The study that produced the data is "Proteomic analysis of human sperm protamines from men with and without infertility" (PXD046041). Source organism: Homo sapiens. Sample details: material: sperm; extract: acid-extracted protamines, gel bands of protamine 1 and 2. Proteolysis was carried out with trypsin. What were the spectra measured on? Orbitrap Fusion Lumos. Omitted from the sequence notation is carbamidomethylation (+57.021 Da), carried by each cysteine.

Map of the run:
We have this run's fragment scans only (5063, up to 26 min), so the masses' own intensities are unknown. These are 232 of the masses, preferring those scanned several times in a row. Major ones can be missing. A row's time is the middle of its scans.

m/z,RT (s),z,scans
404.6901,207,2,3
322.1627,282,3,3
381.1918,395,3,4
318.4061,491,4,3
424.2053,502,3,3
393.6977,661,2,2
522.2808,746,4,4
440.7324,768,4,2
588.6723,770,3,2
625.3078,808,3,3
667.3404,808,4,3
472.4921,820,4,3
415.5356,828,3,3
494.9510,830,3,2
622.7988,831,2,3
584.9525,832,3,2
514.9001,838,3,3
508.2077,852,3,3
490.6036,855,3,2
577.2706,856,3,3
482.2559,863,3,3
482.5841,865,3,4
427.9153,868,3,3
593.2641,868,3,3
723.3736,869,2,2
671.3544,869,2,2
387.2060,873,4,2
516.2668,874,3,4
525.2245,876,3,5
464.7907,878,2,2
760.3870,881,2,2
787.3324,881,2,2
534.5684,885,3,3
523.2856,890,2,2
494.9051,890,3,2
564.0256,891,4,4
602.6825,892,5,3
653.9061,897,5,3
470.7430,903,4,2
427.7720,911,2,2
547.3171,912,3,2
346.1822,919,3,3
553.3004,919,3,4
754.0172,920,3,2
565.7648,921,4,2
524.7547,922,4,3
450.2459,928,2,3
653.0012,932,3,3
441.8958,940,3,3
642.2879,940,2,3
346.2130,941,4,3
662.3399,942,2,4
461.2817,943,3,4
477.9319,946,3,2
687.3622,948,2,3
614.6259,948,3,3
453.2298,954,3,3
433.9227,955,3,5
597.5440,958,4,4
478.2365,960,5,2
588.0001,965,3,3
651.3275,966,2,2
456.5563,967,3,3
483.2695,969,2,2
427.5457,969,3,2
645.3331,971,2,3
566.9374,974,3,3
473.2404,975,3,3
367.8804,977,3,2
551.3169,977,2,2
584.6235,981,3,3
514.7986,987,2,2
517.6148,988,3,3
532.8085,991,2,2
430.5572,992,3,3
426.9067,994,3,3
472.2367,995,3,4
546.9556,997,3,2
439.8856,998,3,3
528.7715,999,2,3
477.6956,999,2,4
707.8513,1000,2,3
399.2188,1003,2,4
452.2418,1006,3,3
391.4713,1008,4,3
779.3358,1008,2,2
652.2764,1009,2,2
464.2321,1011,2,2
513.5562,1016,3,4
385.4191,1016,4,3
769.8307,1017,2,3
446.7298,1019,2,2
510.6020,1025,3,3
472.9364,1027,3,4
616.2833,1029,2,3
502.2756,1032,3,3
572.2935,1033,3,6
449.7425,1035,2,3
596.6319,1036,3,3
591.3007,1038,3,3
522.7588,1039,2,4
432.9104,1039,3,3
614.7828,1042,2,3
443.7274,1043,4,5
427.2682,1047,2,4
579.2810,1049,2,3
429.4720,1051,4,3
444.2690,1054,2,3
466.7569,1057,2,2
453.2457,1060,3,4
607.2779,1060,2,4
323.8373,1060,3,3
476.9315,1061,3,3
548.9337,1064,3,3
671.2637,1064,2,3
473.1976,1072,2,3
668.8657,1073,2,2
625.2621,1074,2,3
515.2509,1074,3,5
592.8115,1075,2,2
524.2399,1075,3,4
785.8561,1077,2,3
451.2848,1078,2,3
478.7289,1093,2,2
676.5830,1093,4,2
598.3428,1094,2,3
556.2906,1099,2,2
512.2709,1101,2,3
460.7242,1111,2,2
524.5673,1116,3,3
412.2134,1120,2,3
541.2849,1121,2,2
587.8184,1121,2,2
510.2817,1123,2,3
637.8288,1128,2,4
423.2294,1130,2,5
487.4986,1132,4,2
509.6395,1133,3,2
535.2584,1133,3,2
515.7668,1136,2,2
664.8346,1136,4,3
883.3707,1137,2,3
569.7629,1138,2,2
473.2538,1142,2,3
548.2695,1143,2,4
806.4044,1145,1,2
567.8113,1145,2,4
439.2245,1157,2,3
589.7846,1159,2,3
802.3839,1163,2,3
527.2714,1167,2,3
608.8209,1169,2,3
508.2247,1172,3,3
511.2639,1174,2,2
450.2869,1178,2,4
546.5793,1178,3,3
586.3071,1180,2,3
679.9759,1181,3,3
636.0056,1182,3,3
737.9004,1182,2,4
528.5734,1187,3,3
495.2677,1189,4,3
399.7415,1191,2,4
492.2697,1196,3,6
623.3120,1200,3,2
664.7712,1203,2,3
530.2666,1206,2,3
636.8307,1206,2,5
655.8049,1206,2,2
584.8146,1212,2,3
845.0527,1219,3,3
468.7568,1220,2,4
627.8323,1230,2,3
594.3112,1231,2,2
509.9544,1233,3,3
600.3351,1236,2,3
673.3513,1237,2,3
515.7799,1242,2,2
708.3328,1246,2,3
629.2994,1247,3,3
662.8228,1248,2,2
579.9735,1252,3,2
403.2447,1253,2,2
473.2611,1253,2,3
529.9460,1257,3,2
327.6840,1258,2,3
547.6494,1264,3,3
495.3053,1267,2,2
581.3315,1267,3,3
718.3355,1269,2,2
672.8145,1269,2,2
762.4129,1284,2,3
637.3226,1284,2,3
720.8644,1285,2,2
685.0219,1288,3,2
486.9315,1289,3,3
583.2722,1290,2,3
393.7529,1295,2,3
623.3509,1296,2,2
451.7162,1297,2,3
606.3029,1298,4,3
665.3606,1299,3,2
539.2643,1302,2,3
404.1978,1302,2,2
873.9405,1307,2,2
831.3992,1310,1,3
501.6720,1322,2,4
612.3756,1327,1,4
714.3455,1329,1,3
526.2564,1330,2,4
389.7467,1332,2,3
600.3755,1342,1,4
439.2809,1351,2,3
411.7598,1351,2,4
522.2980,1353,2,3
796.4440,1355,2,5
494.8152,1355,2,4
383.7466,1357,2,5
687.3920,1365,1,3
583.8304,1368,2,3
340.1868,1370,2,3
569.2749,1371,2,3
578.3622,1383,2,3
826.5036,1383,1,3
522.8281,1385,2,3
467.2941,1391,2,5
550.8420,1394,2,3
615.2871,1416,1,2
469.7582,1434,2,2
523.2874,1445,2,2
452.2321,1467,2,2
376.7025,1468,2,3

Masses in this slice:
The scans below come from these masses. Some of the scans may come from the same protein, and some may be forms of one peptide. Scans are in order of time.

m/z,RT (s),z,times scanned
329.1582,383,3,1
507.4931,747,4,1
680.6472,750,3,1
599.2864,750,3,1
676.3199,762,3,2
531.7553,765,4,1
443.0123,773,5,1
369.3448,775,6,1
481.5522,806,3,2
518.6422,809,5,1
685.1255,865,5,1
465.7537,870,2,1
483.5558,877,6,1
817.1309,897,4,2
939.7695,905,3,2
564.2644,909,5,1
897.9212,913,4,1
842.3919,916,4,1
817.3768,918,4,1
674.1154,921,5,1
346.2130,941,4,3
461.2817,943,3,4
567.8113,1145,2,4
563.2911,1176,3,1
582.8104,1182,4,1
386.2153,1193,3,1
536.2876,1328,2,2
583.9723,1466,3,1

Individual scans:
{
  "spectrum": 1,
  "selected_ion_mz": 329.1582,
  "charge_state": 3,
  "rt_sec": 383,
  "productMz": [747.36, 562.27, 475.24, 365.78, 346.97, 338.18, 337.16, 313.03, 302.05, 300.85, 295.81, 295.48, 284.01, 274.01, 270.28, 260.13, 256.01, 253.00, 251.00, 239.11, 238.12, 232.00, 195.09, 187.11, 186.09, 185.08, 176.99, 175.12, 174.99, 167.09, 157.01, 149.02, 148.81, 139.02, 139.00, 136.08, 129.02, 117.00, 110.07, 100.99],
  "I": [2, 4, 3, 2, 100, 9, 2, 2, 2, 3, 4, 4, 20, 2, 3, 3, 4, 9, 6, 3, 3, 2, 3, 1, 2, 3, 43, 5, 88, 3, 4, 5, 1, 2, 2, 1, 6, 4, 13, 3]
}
Assigned peaks:
| m/z | ion |
|---|---|
| 175.12 | y1+ |
| 338.18 | y2+ |
| 475.24 | y3+ |
| 238.12 | y3++ |
| 562.27 | y4+ |
| 747.36 | y6+ |
| 295.48 | y7+++ |
| 239.11 | b2+ |
| 337.16 | y5-NH3++ |
| 110.07 | immonium H |
| 136.08 | immonium Y |
| 295.81 | y7+++ M+1 |
Best hit: THGQSHYR
ID confidence: very likely
Protein: Protamine-2 (PRM2, P04554)

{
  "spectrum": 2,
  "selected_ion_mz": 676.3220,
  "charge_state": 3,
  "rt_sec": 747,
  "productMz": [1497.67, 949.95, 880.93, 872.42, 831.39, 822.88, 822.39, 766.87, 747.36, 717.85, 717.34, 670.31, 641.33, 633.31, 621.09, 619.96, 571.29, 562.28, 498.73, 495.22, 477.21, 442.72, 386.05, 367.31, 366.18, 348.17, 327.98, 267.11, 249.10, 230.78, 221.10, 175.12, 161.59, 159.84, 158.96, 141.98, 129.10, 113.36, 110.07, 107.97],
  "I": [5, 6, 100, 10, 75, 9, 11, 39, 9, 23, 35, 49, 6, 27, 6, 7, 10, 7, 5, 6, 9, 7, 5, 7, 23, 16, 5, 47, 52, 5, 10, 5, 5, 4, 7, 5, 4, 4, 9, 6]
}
Against scan 1, the neutral mass is about 1041.49 Da heavier. Recurring here: that scan's y1+, y4+ and y6+.
Assigned peaks:
| m/z | ion |
|---|---|
| 175.12 | y1+ |
| 562.28 | y4+ |
| 747.36 | y6+ |
| 442.72 | y7++ |
| 571.29 | y9++ |
| 717.34 | y11++ |
| 766.87 | y12++ |
| 831.39 | y13++ |
| 880.93 | y14++ |
| 633.31 | y15+++ |
| 267.11 | b2+ |
| 366.18 | b3+ |
| 495.22 | b4+ |
| 822.39 | y13-H2O++ |
| 822.88 | y13-NH3++ |
| 872.42 | y14-NH3++ |
| 249.10 | b2-H2O+ |
| 348.17 | b3-H2O+ |
| 477.21 | b4-H2O+ |
| 670.31 | parent-H2O+++ |
| 110.07 | immonium H |
Best hit: EHVEVYERTHGQSHYR
ID confidence: near certain
Protein: Protamine-2 (PRM2, P04554)

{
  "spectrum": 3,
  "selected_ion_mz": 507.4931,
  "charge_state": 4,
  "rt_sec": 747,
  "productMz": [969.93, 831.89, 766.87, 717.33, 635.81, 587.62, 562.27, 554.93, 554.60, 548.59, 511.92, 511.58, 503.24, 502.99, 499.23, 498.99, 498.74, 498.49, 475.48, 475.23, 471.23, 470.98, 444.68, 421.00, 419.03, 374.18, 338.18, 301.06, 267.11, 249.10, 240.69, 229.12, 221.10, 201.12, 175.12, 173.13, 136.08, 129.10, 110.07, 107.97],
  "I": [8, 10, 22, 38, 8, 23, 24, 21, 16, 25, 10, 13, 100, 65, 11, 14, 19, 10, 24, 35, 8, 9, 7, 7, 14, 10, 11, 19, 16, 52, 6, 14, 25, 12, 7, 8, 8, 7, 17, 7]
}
The same neutral mass as scan 2, at another charge and at about the same time. The peaks in common include that scan's b2+, y1+, y4+, y11++ and y12++.
Assigned peaks:
| m/z | ion |
|---|---|
| 175.12 | y1+ |
| 338.18 | y2+ |
| 475.23 | y3+ |
| 562.27 | y4+ |
| 374.18 | y6++ |
| 635.81 | y10++ |
| 717.33 | y11++ |
| 766.87 | y12++ |
| 511.58 | y12+++ |
| 554.60 | y13+++ |
| 587.62 | y14+++ |
| 267.11 | b2+ |
| 249.10 | b2-H2O+ |
| 502.99 | parent-H2O++++ |
| 201.12 | int. VE-CO |
| 229.12 | int. VE |
| 110.07 | immonium H |
| 136.08 | immonium Y |
| 503.24 | parent-H2O++++ M+1 |
| 554.93 | y13+++ M+1 |
Best hit: EHVEVYERTHGQSHYR
ID confidence: near certain
Protein: Protamine-2 (PRM2, P04554)

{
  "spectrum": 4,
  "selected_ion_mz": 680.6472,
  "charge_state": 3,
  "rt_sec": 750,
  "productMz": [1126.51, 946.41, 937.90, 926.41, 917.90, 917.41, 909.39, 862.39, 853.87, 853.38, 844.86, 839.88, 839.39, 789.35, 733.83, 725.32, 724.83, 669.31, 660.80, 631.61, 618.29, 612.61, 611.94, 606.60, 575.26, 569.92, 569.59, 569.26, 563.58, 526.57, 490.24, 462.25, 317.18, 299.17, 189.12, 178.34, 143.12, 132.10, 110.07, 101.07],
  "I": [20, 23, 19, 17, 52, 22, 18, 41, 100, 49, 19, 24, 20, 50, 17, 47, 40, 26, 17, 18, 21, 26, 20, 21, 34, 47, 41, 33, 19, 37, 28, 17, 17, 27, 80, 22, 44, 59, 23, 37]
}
Assigned peaks:
| m/z | ion |
|---|---|
| 132.10 | y1+ |
| 189.12 | y2+ |
| 317.18 | y3+ |
| 575.26 | y5+ |
| 669.31 | b12++ |
| 862.39 | b15++ |
| 926.41 | b16++ |
| 299.17 | y3-H2O+ |
| 490.24 | b4-NH3+ |
| 1126.51 | b10-NH3+ |
| 660.80 | b12-NH3++ |
| 724.83 | b13-NH3++ |
| 789.35 | b14-NH3++ |
| 853.38 | b15-H2O++ |
| 853.87 | b15-NH3++ |
| 917.41 | b16-H2O++ |
| 917.90 | b16-NH3++ |
| 946.41 | b17-NH3++ |
| 101.07 | a1+ |
| 110.07 | immonium H |
Best hit: QQLHGQEQGHHGQEEQGL
ID confidence: very likely
Protein: Protamine-2 (PRM2, P04554)

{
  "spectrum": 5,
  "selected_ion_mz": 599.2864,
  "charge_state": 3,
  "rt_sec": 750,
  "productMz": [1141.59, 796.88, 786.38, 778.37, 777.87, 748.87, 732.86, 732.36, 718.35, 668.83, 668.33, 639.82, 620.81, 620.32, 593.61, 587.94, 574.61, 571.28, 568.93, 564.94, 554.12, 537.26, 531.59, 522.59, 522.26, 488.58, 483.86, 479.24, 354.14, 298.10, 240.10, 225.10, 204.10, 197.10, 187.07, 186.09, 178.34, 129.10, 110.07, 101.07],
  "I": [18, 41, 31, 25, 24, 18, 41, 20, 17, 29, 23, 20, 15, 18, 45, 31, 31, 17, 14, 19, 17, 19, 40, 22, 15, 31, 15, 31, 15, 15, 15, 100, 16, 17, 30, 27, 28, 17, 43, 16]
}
Assigned peaks:
| m/z | ion |
|---|---|
| 204.10 | y2+ |
| 786.38 | y13++ |
| 225.10 | b2+ |
| 354.14 | b3+ |
| 1141.59 | b9+ |
| 571.28 | b9++ |
| 639.82 | b10++ |
| 668.33 | b11++ |
| 732.36 | b12++ |
| 796.88 | b13++ |
| 186.09 | y2-H2O+ |
| 187.07 | y2-NH3+ |
| 777.87 | y13-NH3++ |
| 197.10 | a2+ |
| 593.61 | parent-NH3+++ |
| 101.07 | immonium Q |
| 110.07 | immonium H |
| 668.83 | b11++ M+1 |
| 778.37 | y13-NH3++ M+1 |
Best hit: SHEVYRQQLHGQEQG
ID confidence: near certain
Protein: Protamine-2 (PRM2, P04554)

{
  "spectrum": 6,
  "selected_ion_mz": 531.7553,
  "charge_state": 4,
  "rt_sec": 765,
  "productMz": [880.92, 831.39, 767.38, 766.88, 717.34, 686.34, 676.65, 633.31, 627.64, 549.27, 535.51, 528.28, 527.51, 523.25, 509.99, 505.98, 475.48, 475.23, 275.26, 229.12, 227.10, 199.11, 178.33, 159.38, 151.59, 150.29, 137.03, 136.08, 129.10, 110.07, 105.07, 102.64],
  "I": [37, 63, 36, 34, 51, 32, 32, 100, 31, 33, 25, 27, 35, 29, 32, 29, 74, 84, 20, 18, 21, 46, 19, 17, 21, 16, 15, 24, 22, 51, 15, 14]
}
Relative to scan 2, the neutral mass is about 97.05 Da heavier. Shared peaks include scan 2's y11++, y12++, y13++, y14++ and y15+++.
Assigned peaks:
| m/z | ion |
|---|---|
| 475.23 | y3+ |
| 717.34 | y11++ |
| 766.88 | y12++ |
| 831.39 | y13++ |
| 880.92 | y14++ |
| 633.31 | y15+++ |
| 227.10 | b2+ |
| 199.11 | a2+ |
| 527.51 | parent-NH3++++ |
| 229.12 | int. VE |
| 110.07 | immonium H |
| 136.08 | immonium Y |
| 767.38 | y12++ M+1 |
Best hit: PEHVEVYERTHGQSHYR
ID confidence: very likely
Protein: Protamine-2 (PRM2, P04554)

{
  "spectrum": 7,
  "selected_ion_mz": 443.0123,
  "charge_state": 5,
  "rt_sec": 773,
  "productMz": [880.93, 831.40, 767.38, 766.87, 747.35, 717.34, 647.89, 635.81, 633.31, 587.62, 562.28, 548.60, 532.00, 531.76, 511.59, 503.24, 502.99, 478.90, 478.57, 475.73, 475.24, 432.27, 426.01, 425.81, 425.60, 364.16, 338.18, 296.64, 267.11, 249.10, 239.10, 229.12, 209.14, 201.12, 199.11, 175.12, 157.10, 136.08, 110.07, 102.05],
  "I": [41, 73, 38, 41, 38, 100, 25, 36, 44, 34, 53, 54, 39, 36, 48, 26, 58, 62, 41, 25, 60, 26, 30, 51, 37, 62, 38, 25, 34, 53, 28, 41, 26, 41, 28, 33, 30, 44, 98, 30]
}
Relative to scan 6, this peptide measures about 87.03 Da heavier. Shared peaks include scan 6's y3+, y11++, y12++, y13++, y14++ and y15+++.
Assigned peaks:
| m/z | ion |
|---|---|
| 175.12 | y1+ |
| 338.18 | y2+ |
| 475.24 | y3+ |
| 562.28 | y4+ |
| 747.35 | y6+ |
| 635.81 | y10++ |
| 717.34 | y11++ |
| 478.57 | y11+++ |
| 766.87 | y12++ |
| 511.59 | y12+++ |
| 831.40 | y13++ |
| 880.93 | y14++ |
| 587.62 | y14+++ |
| 633.31 | y15+++ |
| 157.10 | a2+ |
| 201.12 | int. VE-CO |
| 229.12 | int. VE |
| 249.10 | int. EH-H2O |
| 267.11 | int. EH |
| 364.16 | int. PEH |
| 102.05 | immonium E |
| 110.07 | immonium H |
| 136.08 | immonium Y |
| 478.90 | y11+++ M+1 |
Best hit: SPEHVEVYERTHGQSHYR
ID confidence: near certain
Protein: Protamine-2 (PRM2, P04554)

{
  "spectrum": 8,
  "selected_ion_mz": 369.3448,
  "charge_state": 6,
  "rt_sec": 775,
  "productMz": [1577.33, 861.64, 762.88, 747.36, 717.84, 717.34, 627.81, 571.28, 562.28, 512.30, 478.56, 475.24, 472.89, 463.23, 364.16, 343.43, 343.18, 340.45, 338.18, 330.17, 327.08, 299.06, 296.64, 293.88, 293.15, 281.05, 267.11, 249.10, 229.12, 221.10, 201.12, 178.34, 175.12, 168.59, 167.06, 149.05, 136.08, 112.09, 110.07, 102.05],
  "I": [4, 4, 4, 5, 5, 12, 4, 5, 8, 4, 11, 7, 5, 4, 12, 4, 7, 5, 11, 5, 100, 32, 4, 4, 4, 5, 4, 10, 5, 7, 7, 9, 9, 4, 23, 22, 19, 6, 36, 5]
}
The same neutral mass as scan 7, in a different charge state and at about the same time. The peaks in common include scan 7's y1+, y2+, y3+, y4+, y6+, y11++ and y11+++.
Assigned peaks:
| m/z | ion |
|---|---|
| 175.12 | y1+ |
| 338.18 | y2+ |
| 475.24 | y3+ |
| 562.28 | y4+ |
| 747.36 | y6+ |
| 571.28 | y9++ |
| 717.34 | y11++ |
| 478.56 | y11+++ |
| 364.16 | int. PEH |
| 463.23 | int. PEHV |
| 102.05 | immonium E |
| 110.07 | immonium H |
| 112.09 | immonium R-NH3 |
| 136.08 | immonium Y |
Best hit: SPEHVEVYERTHGQSHYR
ID confidence: very likely
Protein: Protamine-2 (PRM2, P04554)

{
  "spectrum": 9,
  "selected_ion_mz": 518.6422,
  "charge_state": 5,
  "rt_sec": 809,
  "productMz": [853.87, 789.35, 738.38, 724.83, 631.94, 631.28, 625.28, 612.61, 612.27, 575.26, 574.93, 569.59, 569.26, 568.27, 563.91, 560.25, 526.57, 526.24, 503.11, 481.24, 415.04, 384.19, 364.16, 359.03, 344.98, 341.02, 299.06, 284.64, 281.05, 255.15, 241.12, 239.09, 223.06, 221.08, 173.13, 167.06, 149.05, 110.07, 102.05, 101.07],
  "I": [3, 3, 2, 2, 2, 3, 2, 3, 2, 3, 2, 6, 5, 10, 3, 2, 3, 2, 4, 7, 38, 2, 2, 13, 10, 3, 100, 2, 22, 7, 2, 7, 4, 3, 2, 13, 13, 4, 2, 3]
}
Assigned peaks:
| m/z | ion |
|---|---|
| 255.15 | y2+ |
| 384.19 | y3+ |
| 481.24 | y4+ |
| 241.12 | y4++ |
| 568.27 | y5+ |
| 284.64 | y5++ |
| 738.38 | y7+ |
| 575.26 | b15+++ |
| 724.83 | b13-NH3++ |
| 789.35 | b14-NH3++ |
| 853.87 | b15-NH3++ |
| 101.07 | a1+ |
| 102.05 | immonium E |
| 110.07 | immonium H |
Best hit: QQLHGQEQGHHGQEEQGLSPEHV
ID confidence: very likely
Protein: Protamine-2 (PRM2, P04554)

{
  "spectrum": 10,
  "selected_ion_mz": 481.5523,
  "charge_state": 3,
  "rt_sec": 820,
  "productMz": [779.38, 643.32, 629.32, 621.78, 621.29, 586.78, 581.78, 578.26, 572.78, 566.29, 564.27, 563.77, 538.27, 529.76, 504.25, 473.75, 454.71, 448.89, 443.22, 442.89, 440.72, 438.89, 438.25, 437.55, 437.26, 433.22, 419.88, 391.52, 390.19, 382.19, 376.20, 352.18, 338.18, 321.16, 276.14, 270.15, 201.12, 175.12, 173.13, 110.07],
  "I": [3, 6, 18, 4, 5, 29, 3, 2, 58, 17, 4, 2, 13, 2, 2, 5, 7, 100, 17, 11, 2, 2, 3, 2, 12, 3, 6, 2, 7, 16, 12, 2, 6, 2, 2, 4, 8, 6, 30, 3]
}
Assigned peaks:
| m/z | ion |
|---|---|
| 175.12 | y1+ |
| 338.18 | y2+ |
| 566.29 | y4+ |
| 352.18 | y5++ |
| 473.75 | y7++ |
| 538.27 | y8++ |
| 201.12 | b2+ |
| 321.16 | y2-NH3+ |
| 529.76 | y8-NH3++ |
| 572.78 | y9-H3PO4++ |
| 629.32 | y10-H3PO4++ |
| 270.15 | b3-H3PO4+ |
| 779.38 | b7-H3PO4+ |
| 390.19 | b7-H3PO4++ |
| 454.71 | b8-H3PO4++ |
| 504.25 | b9-H3PO4++ |
| 173.13 | a2+ |
| 448.89 | parent-H3PO4+++ |
| 110.07 | immonium H |
Best hit: SLS(ph)ERSHEVYR
ID confidence: near certain
Protein: Protamine-2 (PRM2, P04554)

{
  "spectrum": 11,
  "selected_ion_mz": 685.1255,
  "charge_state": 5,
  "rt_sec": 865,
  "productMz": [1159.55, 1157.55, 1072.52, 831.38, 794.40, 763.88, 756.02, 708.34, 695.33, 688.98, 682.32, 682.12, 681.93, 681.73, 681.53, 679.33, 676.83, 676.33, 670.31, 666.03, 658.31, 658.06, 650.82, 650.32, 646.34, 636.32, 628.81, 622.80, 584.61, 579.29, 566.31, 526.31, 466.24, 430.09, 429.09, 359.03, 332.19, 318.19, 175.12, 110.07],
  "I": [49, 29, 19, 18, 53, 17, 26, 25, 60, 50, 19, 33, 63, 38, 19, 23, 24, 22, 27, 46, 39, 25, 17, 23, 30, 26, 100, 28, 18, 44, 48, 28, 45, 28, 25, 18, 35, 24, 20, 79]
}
Assigned peaks:
| m/z | ion |
|---|---|
| 175.12 | y1+ |
| 695.33 | y5+ |
| 794.40 | y6+ |
| 466.24 | y7++ |
| 1157.55 | y9+ |
| 579.29 | y9++ |
| 622.80 | y10++ |
| 679.33 | y11++ |
| 708.34 | y18+++ |
| 526.31 | b4+ |
| 332.19 | b5++ |
| 650.32 | b11++ |
| 688.98 | b18+++ |
| 646.34 | b5-NH3+ |
| 681.53 | parent-H2O^5 |
| 681.73 | parent-NH3^5 |
| 110.07 | immonium H |
| 681.93 | parent-NH3^5 M+1 |
| 682.12 | parent-NH3^5 M+2 |
| 682.32 | parent-NH3^5 M+3 |
Best hit: RQQLHGQEQGHHGQEEQGLSPEHVEVYER
ID confidence: very likely
Protein: Protamine-2 (PRM2, P04554)

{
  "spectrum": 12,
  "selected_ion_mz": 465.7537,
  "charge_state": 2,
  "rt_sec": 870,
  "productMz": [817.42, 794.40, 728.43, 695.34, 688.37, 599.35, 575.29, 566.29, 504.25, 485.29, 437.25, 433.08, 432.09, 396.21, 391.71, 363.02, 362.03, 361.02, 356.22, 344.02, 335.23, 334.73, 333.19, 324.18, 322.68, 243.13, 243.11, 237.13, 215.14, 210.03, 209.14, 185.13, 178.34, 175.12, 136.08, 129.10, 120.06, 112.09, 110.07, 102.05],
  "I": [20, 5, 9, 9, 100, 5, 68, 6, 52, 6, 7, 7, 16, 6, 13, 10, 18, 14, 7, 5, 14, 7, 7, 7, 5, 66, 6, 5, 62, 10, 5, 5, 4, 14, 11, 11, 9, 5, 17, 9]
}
Assigned peaks:
| m/z | ion |
|---|---|
| 175.12 | y1+ |
| 333.19 | y3+ |
| 504.25 | y5+ |
| 575.29 | y6+ |
| 688.37 | y7+ |
| 817.42 | y8+ |
| 243.13 | b2+ |
| 356.22 | b3+ |
| 215.14 | a2+ |
| 185.13 | int. LA |
| 243.11 | int. AGN |
| 102.05 | immonium E |
| 112.09 | immonium R-NH3 |
Best hit: LELAGNASR
ID confidence: near certain
Protein: Histone H2A type 1-A (H2AC1, Q96QV6)

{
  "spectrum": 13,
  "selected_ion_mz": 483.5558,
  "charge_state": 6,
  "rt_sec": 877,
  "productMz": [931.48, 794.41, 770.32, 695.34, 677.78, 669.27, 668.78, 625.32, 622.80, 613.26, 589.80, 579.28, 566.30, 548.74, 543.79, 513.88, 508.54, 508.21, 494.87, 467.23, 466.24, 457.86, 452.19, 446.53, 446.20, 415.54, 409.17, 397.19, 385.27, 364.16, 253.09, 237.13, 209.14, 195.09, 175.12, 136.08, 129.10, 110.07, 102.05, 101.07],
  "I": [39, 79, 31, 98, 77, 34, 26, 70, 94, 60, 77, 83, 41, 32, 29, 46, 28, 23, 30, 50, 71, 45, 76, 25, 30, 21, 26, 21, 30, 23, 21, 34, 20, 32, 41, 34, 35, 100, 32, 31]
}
Compared with scan 11, the neutral mass is about 525.30 Da lighter. Recurring here: that scan's y1+, y5+, y6+, y7++, y9++ and y10++. Shifted by that mass, divided by the ion's charge: that scan's b18+++ to 513.88 (b14+++ here).
Assigned peaks:
| m/z | ion |
|---|---|
| 175.12 | y1+ |
| 467.23 | y3+ |
| 566.30 | y4+ |
| 695.34 | y5+ |
| 794.41 | y6+ |
| 466.24 | y7++ |
| 579.28 | y9++ |
| 622.80 | y10++ |
| 415.54 | y10+++ |
| 195.09 | b2+ |
| 452.19 | b4+ |
| 548.74 | b10++ |
| 613.26 | b11++ |
| 409.17 | b11+++ |
| 677.78 | b12++ |
| 494.87 | b13+++ |
| 770.32 | b14++ |
| 513.88 | b14+++ |
| 668.78 | b12-H2O++ |
| 669.27 | b12-NH3++ |
| 209.14 | int. HV-CO |
| 237.13 | int. HV |
| 364.16 | int. PEH |
| 101.07 | immonium Q |
| 102.05 | immonium E |
| 110.07 | immonium H |
| 136.08 | immonium Y |
Best hit: HGQEQGHHGQEEQGLSPEHVEVYER
ID confidence: near certain
Protein: Protamine-2 (PRM2, P04554)

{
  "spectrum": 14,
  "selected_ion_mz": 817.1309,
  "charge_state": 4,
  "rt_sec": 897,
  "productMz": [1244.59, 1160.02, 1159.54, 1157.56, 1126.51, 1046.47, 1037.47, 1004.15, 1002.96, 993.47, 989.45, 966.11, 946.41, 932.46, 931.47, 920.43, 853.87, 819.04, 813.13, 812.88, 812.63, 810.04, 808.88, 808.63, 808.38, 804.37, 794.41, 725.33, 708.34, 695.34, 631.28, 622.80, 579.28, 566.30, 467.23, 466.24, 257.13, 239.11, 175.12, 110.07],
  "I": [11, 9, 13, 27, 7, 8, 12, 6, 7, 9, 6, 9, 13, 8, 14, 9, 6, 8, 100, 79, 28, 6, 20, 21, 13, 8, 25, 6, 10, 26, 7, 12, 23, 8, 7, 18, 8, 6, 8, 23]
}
Compared with scan 11, the neutral mass is about 156.10 Da lighter. Shared peaks include scan 11's y1+, y5+, y6+, y7++, y9+, y9++, y10++ and y18+++.
Assigned peaks:
| m/z | ion |
|---|---|
| 175.12 | y1+ |
| 467.23 | y3+ |
| 566.30 | y4+ |
| 695.34 | y5+ |
| 794.41 | y6+ |
| 931.47 | y7+ |
| 466.24 | y7++ |
| 1157.56 | y9+ |
| 579.28 | y9++ |
| 1244.59 | y10+ |
| 622.80 | y10++ |
| 993.47 | y17++ |
| 708.34 | y18+++ |
| 920.43 | y24+++ |
| 966.11 | y25+++ |
| 257.13 | b2+ |
| 239.11 | b2-H2O+ |
| 804.37 | b7-NH3+ |
| 989.45 | b9-NH3+ |
| 1126.51 | b10-NH3+ |
| 853.87 | b15-NH3++ |
| 946.41 | b17-NH3++ |
| 1002.96 | b18-NH3++ |
| 812.63 | parent-H2O++++ |
| 812.88 | parent-NH3++++ |
| 110.07 | immonium H |
| 813.13 | parent-NH3++++ M+1 |
Best hit: QQLHGQEQGHHGQEEQGLSPEHVEVYER
ID confidence: near certain
Protein: Protamine-2 (PRM2, P04554)

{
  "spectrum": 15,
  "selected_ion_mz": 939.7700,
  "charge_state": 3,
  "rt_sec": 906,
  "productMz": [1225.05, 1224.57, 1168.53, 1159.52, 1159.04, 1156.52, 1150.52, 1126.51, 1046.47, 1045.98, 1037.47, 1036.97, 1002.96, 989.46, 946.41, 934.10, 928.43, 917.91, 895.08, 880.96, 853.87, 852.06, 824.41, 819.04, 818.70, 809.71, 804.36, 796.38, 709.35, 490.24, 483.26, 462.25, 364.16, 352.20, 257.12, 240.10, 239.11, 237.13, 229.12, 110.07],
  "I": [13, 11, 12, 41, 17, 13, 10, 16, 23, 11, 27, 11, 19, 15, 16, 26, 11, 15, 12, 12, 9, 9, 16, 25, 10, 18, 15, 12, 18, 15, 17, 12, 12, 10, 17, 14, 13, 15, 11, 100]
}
Relative to scan 9, this peptide measures about 228.11 Da heavier. Shifted by that mass: scan 9's y2+ to 483.26 (y4+ here), y4+ to 709.35 (y6+ here), y5+ to 796.38 (y7+ here).
Assigned peaks:
| m/z | ion |
|---|---|
| 483.26 | y4+ |
| 709.35 | y6+ |
| 796.38 | y7+ |
| 1224.57 | y22++ |
| 257.12 | b2+ |
| 229.12 | y2-H2O+ |
| 239.11 | b2-H2O+ |
| 240.10 | b2-NH3+ |
| 352.20 | b3-H2O+ |
| 490.24 | b4-NH3+ |
| 804.36 | b7-NH3+ |
| 989.46 | b9-NH3+ |
| 1126.51 | b10-NH3+ |
| 853.87 | b15-NH3++ |
| 917.91 | b16-NH3++ |
| 946.41 | b17-NH3++ |
| 1002.96 | b18-NH3++ |
| 1045.98 | b19-H2O++ |
| 1046.47 | b19-NH3++ |
| 1159.52 | b21-NH3++ |
| 934.10 | parent-NH3+++ |
| 237.13 | int. HV |
| 364.16 | int. PEH |
| 110.07 | immonium H |
Best hit: QQLHGQEQGHHGQEEQGLSPEHVEV
ID confidence: toss-up
Protein: Protamine-2 (PRM2, P04554), if the peptide is right

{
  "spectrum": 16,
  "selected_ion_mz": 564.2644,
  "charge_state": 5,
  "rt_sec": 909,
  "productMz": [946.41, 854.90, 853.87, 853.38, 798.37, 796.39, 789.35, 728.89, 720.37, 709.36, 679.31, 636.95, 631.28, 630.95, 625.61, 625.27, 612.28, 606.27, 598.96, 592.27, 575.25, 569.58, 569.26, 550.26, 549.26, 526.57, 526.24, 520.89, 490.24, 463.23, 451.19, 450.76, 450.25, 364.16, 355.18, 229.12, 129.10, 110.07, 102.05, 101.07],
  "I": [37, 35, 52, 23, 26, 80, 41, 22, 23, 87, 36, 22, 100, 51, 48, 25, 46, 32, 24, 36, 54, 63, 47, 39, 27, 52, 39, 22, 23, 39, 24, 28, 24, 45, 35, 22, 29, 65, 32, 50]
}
Compared with scan 9, this peptide measures about 228.11 Da heavier. The peaks in common include scan 9's b15+++. Shifted by that mass, divided by the ion's charge: that scan's y4+ to 709.36 (y6+ here), y4++ to 355.18 (y6++ here), y5+ to 796.39 (y7+ here).
Assigned peaks:
| m/z | ion |
|---|---|
| 709.36 | y6+ |
| 355.18 | y6++ |
| 796.39 | y7+ |
| 575.25 | b15+++ |
| 636.95 | b17+++ |
| 229.12 | y2-H2O+ |
| 490.24 | b4-NH3+ |
| 789.35 | b14-NH3++ |
| 853.38 | b15-H2O++ |
| 853.87 | b15-NH3++ |
| 946.41 | b17-NH3++ |
| 101.07 | a1+ |
| 364.16 | int. PEH |
| 451.19 | int. SPEH |
| 463.23 | int. PEHV |
| 592.27 | int. PEHVE |
| 102.05 | immonium E |
| 110.07 | immonium H |
Best hit: QQLHGQEQGHHGQEEQGLSPEHVEV
ID confidence: toss-up
Protein: Protamine-2 (PRM2, P04554), if the peptide is right

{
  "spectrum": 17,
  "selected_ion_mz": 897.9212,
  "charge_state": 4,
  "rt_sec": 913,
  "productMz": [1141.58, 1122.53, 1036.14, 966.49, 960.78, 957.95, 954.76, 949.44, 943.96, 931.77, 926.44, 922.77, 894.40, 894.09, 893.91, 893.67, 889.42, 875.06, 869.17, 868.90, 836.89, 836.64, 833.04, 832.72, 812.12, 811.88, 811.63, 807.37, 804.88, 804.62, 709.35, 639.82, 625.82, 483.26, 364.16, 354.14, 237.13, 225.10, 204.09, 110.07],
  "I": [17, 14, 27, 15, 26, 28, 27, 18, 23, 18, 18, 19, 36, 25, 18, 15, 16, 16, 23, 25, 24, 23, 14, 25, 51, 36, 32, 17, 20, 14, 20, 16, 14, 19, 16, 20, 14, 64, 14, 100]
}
Compared with scan 5, this peptide measures about 1792.82 Da heavier. Shared peaks include that scan's b2+, b3+, b9+ and b10++.
Assigned peaks:
| m/z | ion |
|---|---|
| 483.26 | y4+ |
| 709.35 | y6+ |
| 966.49 | y9+ |
| 225.10 | b2+ |
| 354.14 | b3+ |
| 1141.58 | b9+ |
| 639.82 | b10++ |
| 889.42 | b15++ |
| 957.95 | b16++ |
| 875.06 | b22+++ |
| 894.09 | b23+++ |
| 931.77 | b24+++ |
| 960.78 | b25+++ |
| 1036.14 | b27+++ |
| 949.44 | b16-NH3++ |
| 893.67 | parent-NH3++++ |
| 237.13 | int. HV |
| 364.16 | int. PEH |
| 110.07 | immonium H |
Best hit: SHEVYRQQLHGQEQGHHGQEEQGLSPEHVEV
ID confidence: very likely
Protein: Protamine-2 (PRM2, P04554)

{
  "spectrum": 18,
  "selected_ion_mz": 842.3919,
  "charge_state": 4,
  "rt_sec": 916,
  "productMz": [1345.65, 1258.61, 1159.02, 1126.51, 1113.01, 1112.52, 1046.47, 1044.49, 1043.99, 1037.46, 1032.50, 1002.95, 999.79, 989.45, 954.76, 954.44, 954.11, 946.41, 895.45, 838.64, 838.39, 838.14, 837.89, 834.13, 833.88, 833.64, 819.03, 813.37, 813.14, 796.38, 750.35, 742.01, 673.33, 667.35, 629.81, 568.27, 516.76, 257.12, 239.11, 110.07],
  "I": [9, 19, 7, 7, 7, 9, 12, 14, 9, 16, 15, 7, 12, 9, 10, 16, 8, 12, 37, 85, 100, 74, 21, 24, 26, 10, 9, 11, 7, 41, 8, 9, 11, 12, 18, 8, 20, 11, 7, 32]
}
Against scan 14, this peptide measures about 101.04 Da heavier. Shared peaks include scan 14's b2+. Shifted by that mass, divided by the ion's charge: that scan's y3+ to 568.27 (y4+ here), y4+ to 667.35 (y5+ here), y5+ to 796.38 (y6+ here), y6+ to 895.45 (y7+ here), y7++ to 516.76 (y8++ here).
Assigned peaks:
| m/z | ion |
|---|---|
| 568.27 | y4+ |
| 667.35 | y5+ |
| 796.38 | y6+ |
| 895.45 | y7+ |
| 516.76 | y8++ |
| 1258.61 | y10+ |
| 629.81 | y10++ |
| 1345.65 | y11+ |
| 673.33 | y11++ |
| 1043.99 | y18++ |
| 1112.52 | y19++ |
| 742.01 | y19+++ |
| 954.11 | y25+++ |
| 999.79 | y26+++ |
| 257.12 | b2+ |
| 239.11 | b2-H2O+ |
| 989.45 | b9-NH3+ |
| 1126.51 | b10-NH3+ |
| 946.41 | b17-NH3++ |
| 1002.95 | b18-NH3++ |
| 1046.47 | b19-NH3++ |
| 1159.02 | b21-H2O++ |
| 837.89 | parent-H2O++++ |
| 838.14 | parent-NH3++++ |
| 110.07 | immonium H |
| 838.39 | parent-NH3++++ M+1 |
| 838.64 | parent-NH3++++ M+2 |
| 954.44 | y25+++ M+1 |
| 1044.49 | y18++ M+1 |
Best hit: QQLHGQEQGHHGQEEQGLSPEHVEVYERT
ID confidence: very likely
Protein: Protamine-2 (PRM2, P04554)

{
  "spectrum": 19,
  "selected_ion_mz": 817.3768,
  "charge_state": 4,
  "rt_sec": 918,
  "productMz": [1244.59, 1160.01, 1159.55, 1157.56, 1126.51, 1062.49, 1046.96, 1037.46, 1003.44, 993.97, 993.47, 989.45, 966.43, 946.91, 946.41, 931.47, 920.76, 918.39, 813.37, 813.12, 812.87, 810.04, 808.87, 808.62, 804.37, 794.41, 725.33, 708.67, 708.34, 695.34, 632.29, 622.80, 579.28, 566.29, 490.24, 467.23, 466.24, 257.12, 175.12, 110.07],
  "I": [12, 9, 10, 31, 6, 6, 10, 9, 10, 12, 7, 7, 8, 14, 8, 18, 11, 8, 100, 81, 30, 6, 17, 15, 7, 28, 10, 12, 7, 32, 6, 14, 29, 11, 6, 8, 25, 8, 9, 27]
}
Assigned peaks:
| m/z | ion |
|---|---|
| 175.12 | y1+ |
| 467.23 | y3+ |
| 566.29 | y4+ |
| 695.34 | y5+ |
| 794.41 | y6+ |
| 931.47 | y7+ |
| 466.24 | y7++ |
| 1157.56 | y9+ |
| 579.28 | y9++ |
| 1244.59 | y10+ |
| 622.80 | y10++ |
| 993.97 | y17++ |
| 1062.49 | y18++ |
| 708.67 | y18+++ |
| 920.76 | y24+++ |
| 966.43 | y25+++ |
| 257.12 | b2+ |
| 490.24 | b4-NH3+ |
| 804.37 | b7-NH3+ |
| 989.45 | b9-NH3+ |
| 1126.51 | b10-NH3+ |
| 632.29 | b11-NH3++ |
| 918.39 | b16-NH3++ |
| 946.41 | b17-H2O++ |
| 946.91 | b17-NH3++ |
| 1003.44 | b18-NH3++ |
| 1046.96 | b19-NH3++ |
| 1160.01 | b21-NH3++ |
| 812.87 | parent-H2O++++ |
| 813.12 | parent-NH3++++ |
| 110.07 | immonium H |
| 813.37 | parent-NH3++++ M+1 |
Best hit: QQLHGQEQGHHGQEEQ(deam)GLSPEHVEVYER
ID confidence: toss-up
Alternative assignments: QQLHGQEQGHHGQ(deam)EEQGLSPEHVEVYER [toss-up]
Same sequence; the site is what is uncertain.
Protein: Protamine-2 (PRM2, P04554), if the peptide is right

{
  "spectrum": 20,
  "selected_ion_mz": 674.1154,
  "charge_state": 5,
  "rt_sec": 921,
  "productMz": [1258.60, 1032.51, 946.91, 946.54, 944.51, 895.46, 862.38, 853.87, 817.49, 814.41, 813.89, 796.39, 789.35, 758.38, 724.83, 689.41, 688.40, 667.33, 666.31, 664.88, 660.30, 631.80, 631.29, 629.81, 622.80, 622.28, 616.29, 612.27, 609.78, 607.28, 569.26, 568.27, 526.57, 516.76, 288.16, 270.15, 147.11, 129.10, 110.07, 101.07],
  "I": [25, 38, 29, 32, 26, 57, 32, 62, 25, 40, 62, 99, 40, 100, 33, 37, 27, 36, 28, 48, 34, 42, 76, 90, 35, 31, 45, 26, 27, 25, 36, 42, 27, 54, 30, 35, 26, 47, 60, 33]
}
The same neutral mass as scan 18, at another charge and at about the same time. Recurring here: that scan's y4+, y6+, y7+, y8++, y10+ and y10++.
Assigned peaks:
| m/z | ion |
|---|---|
| 568.27 | y4+ |
| 796.39 | y6+ |
| 895.46 | y7+ |
| 1032.51 | y8+ |
| 516.76 | y8++ |
| 1258.60 | y10+ |
| 629.81 | y10++ |
| 758.38 | y13++ |
| 862.38 | b15++ |
| 813.89 | y14-NH3++ |
| 631.80 | b11-H2O++ |
| 660.30 | b12-H2O++ |
| 724.83 | b13-NH3++ |
| 789.35 | b14-NH3++ |
| 853.87 | b15-NH3++ |
| 101.07 | a1+ |
| 110.07 | immonium H |
Best hit: QQLHGQEQGHHGQEEQGLSPEHVEVYERT
ID confidence: very likely
Protein: Protamine-2 (PRM2, P04554)

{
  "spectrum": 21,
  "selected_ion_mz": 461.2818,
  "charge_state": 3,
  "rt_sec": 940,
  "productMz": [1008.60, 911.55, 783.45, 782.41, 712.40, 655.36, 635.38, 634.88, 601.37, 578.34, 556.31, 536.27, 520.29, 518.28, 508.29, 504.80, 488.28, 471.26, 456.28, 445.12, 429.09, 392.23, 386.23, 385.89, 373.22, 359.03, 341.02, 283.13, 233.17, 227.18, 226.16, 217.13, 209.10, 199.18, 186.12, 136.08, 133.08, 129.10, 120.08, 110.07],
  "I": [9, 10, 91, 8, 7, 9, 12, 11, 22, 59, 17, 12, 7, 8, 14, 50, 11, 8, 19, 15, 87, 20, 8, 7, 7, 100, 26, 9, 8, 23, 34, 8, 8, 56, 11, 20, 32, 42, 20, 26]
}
Assigned peaks:
| m/z | ion |
|---|---|
| 783.45 | y7+ |
| 392.23 | y7++ |
| 911.55 | y8+ |
| 456.28 | y8++ |
| 1008.60 | y9+ |
| 504.80 | y9++ |
| 578.34 | y10++ |
| 385.89 | y10+++ |
| 634.88 | y11++ |
| 227.18 | b2+ |
| 129.10 | y1-H2O+ |
| 199.18 | a2+ |
| 373.22 | int. FPK |
| 120.08 | immonium F |
| 386.23 | y10+++ M+1 |
| 635.38 | y11++ M+1 |
Best hit: LLFPKPQRPGTK
ID confidence: very likely
Protein: Cylicin-2 (CYLC2, Q14093)

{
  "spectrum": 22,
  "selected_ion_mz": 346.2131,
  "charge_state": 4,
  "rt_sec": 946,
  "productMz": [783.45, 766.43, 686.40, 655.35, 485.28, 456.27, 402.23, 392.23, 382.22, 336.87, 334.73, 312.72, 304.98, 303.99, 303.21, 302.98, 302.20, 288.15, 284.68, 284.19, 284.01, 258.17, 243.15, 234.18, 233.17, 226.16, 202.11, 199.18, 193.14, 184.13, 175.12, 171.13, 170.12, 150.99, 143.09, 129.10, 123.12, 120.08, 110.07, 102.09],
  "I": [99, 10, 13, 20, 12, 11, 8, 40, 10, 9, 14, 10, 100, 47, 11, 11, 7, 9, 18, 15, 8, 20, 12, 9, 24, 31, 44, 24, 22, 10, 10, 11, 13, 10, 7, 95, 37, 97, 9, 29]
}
The same neutral mass as scan 21, at another charge and at about the same time. Shared peaks include scan 21's y7+, y7++ and y8++.
Assigned peaks:
| m/z | ion |
|---|---|
| 402.23 | y4+ |
| 686.40 | y6+ |
| 783.45 | y7+ |
| 392.23 | y7++ |
| 456.27 | y8++ |
| 336.87 | y9+++ |
| 129.10 | y1-H2O+ |
| 766.43 | y7-NH3+ |
| 199.18 | a2+ |
| 382.22 | int. PQR |
| 120.08 | immonium F |
Best hit: LLFPKPQRPGTK
ID confidence: very likely
Protein: Cylicin-2 (CYLC2, Q14093)

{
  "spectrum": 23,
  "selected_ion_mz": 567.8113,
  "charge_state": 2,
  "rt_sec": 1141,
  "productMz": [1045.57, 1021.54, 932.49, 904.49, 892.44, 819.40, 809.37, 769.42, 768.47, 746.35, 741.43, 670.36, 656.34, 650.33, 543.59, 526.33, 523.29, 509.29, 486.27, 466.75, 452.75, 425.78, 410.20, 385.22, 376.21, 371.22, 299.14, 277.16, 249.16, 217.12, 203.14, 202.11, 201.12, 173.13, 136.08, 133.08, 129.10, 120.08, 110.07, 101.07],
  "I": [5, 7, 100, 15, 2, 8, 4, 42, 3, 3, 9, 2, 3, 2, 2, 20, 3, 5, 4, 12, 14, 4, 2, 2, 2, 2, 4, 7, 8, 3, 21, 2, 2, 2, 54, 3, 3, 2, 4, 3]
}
Assigned peaks:
| m/z | ion |
|---|---|
| 203.14 | y2+ |
| 1021.54 | y9+ |
| 201.12 | b2+ |
| 486.27 | b4+ |
| 670.36 | b6+ |
| 769.42 | b7+ |
| 385.22 | b7++ |
| 932.49 | b8+ |
| 466.75 | b8++ |
| 1045.57 | b9+ |
| 523.29 | b9++ |
| 376.21 | b7-H2O++ |
| 173.13 | a2+ |
| 741.43 | a7+ |
| 904.49 | a8+ |
| 249.16 | int. YL-CO |
| 277.16 | int. YL |
| 136.08 | immonium Y |
Best hit: ISERPSVYLA
ID confidence: near certain
Protein: Cylicin-2 (CYLC2, Q14093)

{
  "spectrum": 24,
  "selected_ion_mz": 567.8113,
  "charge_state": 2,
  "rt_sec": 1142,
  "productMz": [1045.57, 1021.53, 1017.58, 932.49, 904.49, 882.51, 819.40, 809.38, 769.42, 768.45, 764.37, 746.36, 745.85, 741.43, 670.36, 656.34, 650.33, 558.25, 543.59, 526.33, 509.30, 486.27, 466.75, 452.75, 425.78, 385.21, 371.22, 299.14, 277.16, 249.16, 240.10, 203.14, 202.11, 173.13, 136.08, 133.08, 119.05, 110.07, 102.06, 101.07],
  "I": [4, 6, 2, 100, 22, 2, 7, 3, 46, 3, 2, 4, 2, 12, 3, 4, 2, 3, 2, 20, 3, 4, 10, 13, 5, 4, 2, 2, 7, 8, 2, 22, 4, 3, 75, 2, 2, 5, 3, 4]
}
The same precursor as scan 23 and at about the same time. The peaks in common include scan 23's b6+, b7+, b7++, b8+, b8++, b9+, y2+ and y9+.
Assigned peaks:
| m/z | ion |
|---|---|
| 203.14 | y2+ |
| 1021.53 | y9+ |
| 486.27 | b4+ |
| 670.36 | b6+ |
| 769.42 | b7+ |
| 385.21 | b7++ |
| 932.49 | b8+ |
| 466.75 | b8++ |
| 1045.57 | b9+ |
| 173.13 | a2+ |
| 741.43 | a7+ |
| 904.49 | a8+ |
| 1017.58 | a9+ |
| 249.16 | int. YL-CO |
| 277.16 | int. YL |
| 102.06 | immonium E |
| 136.08 | immonium Y |
Best hit: ISERPSVYLA
ID confidence: near certain
Protein: Cylicin-2 (CYLC2, Q14093)

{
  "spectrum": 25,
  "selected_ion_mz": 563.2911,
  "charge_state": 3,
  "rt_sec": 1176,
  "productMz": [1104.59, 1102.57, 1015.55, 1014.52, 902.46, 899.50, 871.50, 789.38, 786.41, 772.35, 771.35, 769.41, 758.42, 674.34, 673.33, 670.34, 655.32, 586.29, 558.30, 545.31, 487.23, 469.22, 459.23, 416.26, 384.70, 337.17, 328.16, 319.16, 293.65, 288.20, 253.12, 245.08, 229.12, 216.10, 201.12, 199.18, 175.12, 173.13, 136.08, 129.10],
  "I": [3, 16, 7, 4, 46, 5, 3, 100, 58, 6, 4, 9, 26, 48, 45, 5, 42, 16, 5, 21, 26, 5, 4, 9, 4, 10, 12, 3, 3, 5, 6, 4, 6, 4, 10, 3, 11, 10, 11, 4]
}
Assigned peaks:
| m/z | ion |
|---|---|
| 175.12 | y1+ |
| 288.20 | y2+ |
| 416.26 | y3+ |
| 545.31 | y4+ |
| 674.34 | y5+ |
| 789.38 | y6+ |
| 902.46 | y7+ |
| 1015.55 | y8+ |
| 1102.57 | y9+ |
| 487.23 | b4+ |
| 586.29 | b5+ |
| 293.65 | b5++ |
| 673.33 | b6+ |
| 337.17 | b6++ |
| 786.41 | b7+ |
| 899.50 | b8+ |
| 1014.52 | b9+ |
| 772.35 | y6-NH3+ |
| 469.22 | b4-H2O+ |
| 655.32 | b6-H2O+ |
| 328.16 | b6-H2O++ |
| 384.70 | b7-H2O++ |
| 459.23 | a4+ |
| 558.30 | a5+ |
| 758.42 | a7+ |
| 871.50 | a8+ |
| 173.13 | int. TV-CO |
| 201.12 | int. TV |
| 216.10 | int. NT |
| 229.12 | int. ID |
| 245.08 | int. DE |
Best hit: RDNTVSIIDEEQLR
ID confidence: near certain
Protein: Cylicin-2 (CYLC2, Q14093)

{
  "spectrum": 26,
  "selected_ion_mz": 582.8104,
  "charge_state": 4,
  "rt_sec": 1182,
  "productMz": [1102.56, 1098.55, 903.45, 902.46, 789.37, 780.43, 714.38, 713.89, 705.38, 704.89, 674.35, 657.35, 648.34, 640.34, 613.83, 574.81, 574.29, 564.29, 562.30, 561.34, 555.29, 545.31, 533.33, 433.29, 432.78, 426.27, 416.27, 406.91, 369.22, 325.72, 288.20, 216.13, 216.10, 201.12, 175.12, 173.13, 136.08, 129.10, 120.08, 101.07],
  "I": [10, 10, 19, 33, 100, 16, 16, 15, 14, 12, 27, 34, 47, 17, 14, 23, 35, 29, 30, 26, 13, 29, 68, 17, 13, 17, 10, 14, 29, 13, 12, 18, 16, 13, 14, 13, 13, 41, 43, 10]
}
Relative to scan 25, this peptide measures about 640.36 Da heavier. The peaks in common include that scan's y1+, y2+, y3+, y4+, y5+, y6+ and y7+. Moved by the same mass, divided by the ion's charge: that scan's b5++ to 613.83 (b11++ here), b6++ to 657.35 (b12++ here).
Assigned peaks:
| m/z | ion |
|---|---|
| 175.12 | y1+ |
| 288.20 | y2+ |
| 416.27 | y3+ |
| 545.31 | y4+ |
| 674.35 | y5+ |
| 789.37 | y6+ |
| 902.46 | y7+ |
| 216.13 | b2+ |
| 564.29 | b10++ |
| 613.83 | b11++ |
| 657.35 | b12++ |
| 713.89 | b13++ |
| 555.29 | b10-H2O++ |
| 648.34 | b12-H2O++ |
| 704.89 | b13-H2O++ |
| 705.38 | b13-NH3++ |
| 173.13 | int. TV-CO |
| 201.12 | int. TV |
| 216.10 | int. SQ |
| 101.07 | immonium Q |
| 714.38 | b13++ M+1 |
Best hit: SKPSQIRDNTVSIIDEEQLR
ID confidence: near certain
Protein: Cylicin-2 (CYLC2, Q14093)

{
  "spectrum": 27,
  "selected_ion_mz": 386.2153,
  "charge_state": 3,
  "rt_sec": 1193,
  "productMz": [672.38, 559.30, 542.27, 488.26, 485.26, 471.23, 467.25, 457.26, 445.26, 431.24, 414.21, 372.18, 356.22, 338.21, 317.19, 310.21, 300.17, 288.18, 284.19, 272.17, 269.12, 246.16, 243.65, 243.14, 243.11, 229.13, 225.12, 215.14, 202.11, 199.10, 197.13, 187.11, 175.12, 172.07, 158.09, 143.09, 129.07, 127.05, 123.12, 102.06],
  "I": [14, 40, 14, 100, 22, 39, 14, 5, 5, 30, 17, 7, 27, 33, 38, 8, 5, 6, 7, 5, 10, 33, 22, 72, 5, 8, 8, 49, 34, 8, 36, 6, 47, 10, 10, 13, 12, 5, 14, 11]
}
Assigned peaks:
| m/z | ion |
|---|---|
| 175.12 | y1+ |
| 246.16 | y2+ |
| 317.19 | y3+ |
| 431.24 | y4+ |
| 488.26 | y5+ |
| 559.30 | y6+ |
| 672.38 | y7+ |
| 243.14 | b2+ |
| 356.22 | b3+ |
| 485.26 | b4+ |
| 158.09 | y1-NH3+ |
| 229.13 | y2-NH3+ |
| 300.17 | y3-NH3+ |
| 414.21 | y4-NH3+ |
| 471.23 | y5-NH3+ |
| 542.27 | y6-NH3+ |
| 225.12 | b2-H2O+ |
| 338.21 | b3-H2O+ |
| 467.25 | b4-H2O+ |
| 102.06 | a1+ |
| 215.14 | a2+ |
| 457.26 | a4+ |
| 129.07 | int. AG |
| 172.07 | int. GN |
| 243.11 | int. AGN |
Best hit: EILELAGNAAR
ID confidence: near certain
Protein: Histone H2AX (H2AX, P16104) (or a close relative)

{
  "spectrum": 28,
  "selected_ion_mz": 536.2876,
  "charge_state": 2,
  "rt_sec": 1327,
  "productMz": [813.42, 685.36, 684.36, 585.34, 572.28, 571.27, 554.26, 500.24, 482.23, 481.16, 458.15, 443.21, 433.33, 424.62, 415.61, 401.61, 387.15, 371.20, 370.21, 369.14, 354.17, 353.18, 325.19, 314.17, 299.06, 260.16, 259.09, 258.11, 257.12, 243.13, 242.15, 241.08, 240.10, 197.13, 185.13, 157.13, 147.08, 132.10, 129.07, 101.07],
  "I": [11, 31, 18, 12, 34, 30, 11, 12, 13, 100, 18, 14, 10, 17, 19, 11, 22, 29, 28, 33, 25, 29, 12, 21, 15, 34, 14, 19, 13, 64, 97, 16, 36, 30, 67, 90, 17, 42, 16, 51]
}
Assigned peaks:
| m/z | ion |
|---|---|
| 147.08 | y1+ |
| 260.16 | y2+ |
| 258.11 | b2+ |
| 371.20 | b3+ |
| 129.07 | y1-H2O+ |
| 242.15 | y2-H2O+ |
| 243.13 | y2-NH3+ |
| 443.21 | y4-NH3+ |
| 571.27 | y5-NH3+ |
| 684.36 | y6-NH3+ |
| 240.10 | b2-H2O+ |
| 241.08 | b2-NH3+ |
| 353.18 | b3-H2O+ |
| 354.17 | b3-NH3+ |
| 101.07 | a1+ |
| 314.17 | int. AEI |
Best hit: QELIQAEIQ
ID confidence: very likely
Protein: Aminoacyl tRNA synthase complex-interacting multifunctional protein 1 (AIMP1, Q12904)

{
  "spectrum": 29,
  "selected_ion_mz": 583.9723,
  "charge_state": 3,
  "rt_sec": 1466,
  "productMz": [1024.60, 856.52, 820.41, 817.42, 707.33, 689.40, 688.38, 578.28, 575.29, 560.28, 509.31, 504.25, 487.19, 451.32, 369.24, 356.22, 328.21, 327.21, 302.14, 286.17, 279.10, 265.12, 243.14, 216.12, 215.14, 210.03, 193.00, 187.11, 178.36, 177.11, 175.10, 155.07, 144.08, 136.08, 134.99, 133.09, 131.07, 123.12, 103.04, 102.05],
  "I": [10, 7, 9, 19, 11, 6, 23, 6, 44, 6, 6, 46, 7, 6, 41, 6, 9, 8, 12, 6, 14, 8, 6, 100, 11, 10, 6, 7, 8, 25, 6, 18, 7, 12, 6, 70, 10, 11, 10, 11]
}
Compared with scan 12, the neutral mass is about 819.40 Da heavier. Recurring here: scan 12's y5+, y6+, y7+ and y8+.
Assigned peaks:
| m/z | ion |
|---|---|
| 504.25 | y5+ |
| 575.29 | y6+ |
| 688.38 | y7+ |
| 817.42 | y8+ |
| 578.28 | b5+ |
| 707.33 | b6+ |
| 820.41 | b7+ |
| 560.28 | b5-H2O+ |
| 102.05 | a1+ |
| 265.12 | a2+ |
| 302.14 | int. TAE |
| 356.22 | int. EIL |
| 136.08 | immonium Y |
Best hit: EYLTAEILELAGNASR
ID confidence: very likely
Protein: Histone H2A type 1-A (H2AC1, Q96QV6)

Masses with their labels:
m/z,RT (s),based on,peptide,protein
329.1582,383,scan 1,THGQSHYR,PRM2
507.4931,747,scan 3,EHVEVYERTHGQSHYR,PRM2
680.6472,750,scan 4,QQLHGQEQGHHGQEEQGL,PRM2
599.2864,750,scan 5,SHEVYRQQLHGQEQG,PRM2
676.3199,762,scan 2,EHVEVYERTHGQSHYR,PRM2
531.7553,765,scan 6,PEHVEVYERTHGQSHYR,PRM2
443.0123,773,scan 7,SPEHVEVYERTHGQSHYR,PRM2
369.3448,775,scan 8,SPEHVEVYERTHGQSHYR,PRM2
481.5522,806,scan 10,SLS(ph)ERSHEVYR,PRM2
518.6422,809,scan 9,QQLHGQEQGHHGQEEQGLSPEHV,PRM2
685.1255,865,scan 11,RQQLHGQEQGHHGQEEQGLSPEHVEVYER,PRM2
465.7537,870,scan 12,LELAGNASR,H2AC1
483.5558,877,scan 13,HGQEQGHHGQEEQGLSPEHVEVYER,PRM2
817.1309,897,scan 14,QQLHGQEQGHHGQEEQGLSPEHVEVYER,PRM2
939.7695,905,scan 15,QQLHGQEQGHHGQEEQGLSPEHVEV (uncertain),"PRM2, if the peptide is right"
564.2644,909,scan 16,QQLHGQEQGHHGQEEQGLSPEHVEV (uncertain),"PRM2, if the peptide is right"
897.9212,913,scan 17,SHEVYRQQLHGQEQGHHGQEEQGLSPEHVEV,PRM2
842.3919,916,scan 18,QQLHGQEQGHHGQEEQGLSPEHVEVYERT,PRM2
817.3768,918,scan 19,QQLHGQEQGHHGQEEQ(deam)GLSPEHVEVYER (only a guess),"PRM2, if the peptide is right"
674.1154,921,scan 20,QQLHGQEQGHHGQEEQGLSPEHVEVYERT,PRM2
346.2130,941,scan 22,LLFPKPQRPGTK,CYLC2
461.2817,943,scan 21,LLFPKPQRPGTK,CYLC2
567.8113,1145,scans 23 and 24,ISERPSVYLA,CYLC2
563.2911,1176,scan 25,RDNTVSIIDEEQLR,CYLC2
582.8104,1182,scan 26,SKPSQIRDNTVSIIDEEQLR,CYLC2
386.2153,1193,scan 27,EILELAGNAAR,H2AX (or a close relative)
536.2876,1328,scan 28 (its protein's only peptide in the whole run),QELIQAEIQ,AIMP1 (rests on one peptide)
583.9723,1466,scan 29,EYLTAEILELAGNASR,H2AC1

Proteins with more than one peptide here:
- Scans 1, 2, 3, 4, 5, 6, 7, 8, 9, 10, 11, 13, 14, 17, 18 and 20: 13 peptides of Protamine-2 (PRM2, P04554). These scans cover residues 8-54 of its 102 residues. Scans 15, 16 and 19 may belong here too.
- Scans 12 and 29: 2 peptides of Histone H2A type 1-A (H2AC1, Q96QV6). These scans cover residues 57-72 of its 131 residues.
- Scans 21, 22, 23, 24, 25 and 26: 4 peptides of Cylicin-2 (CYLC2, Q14093). These scans cover residues 35-46, 49-68 and 84-93 of its 348 residues.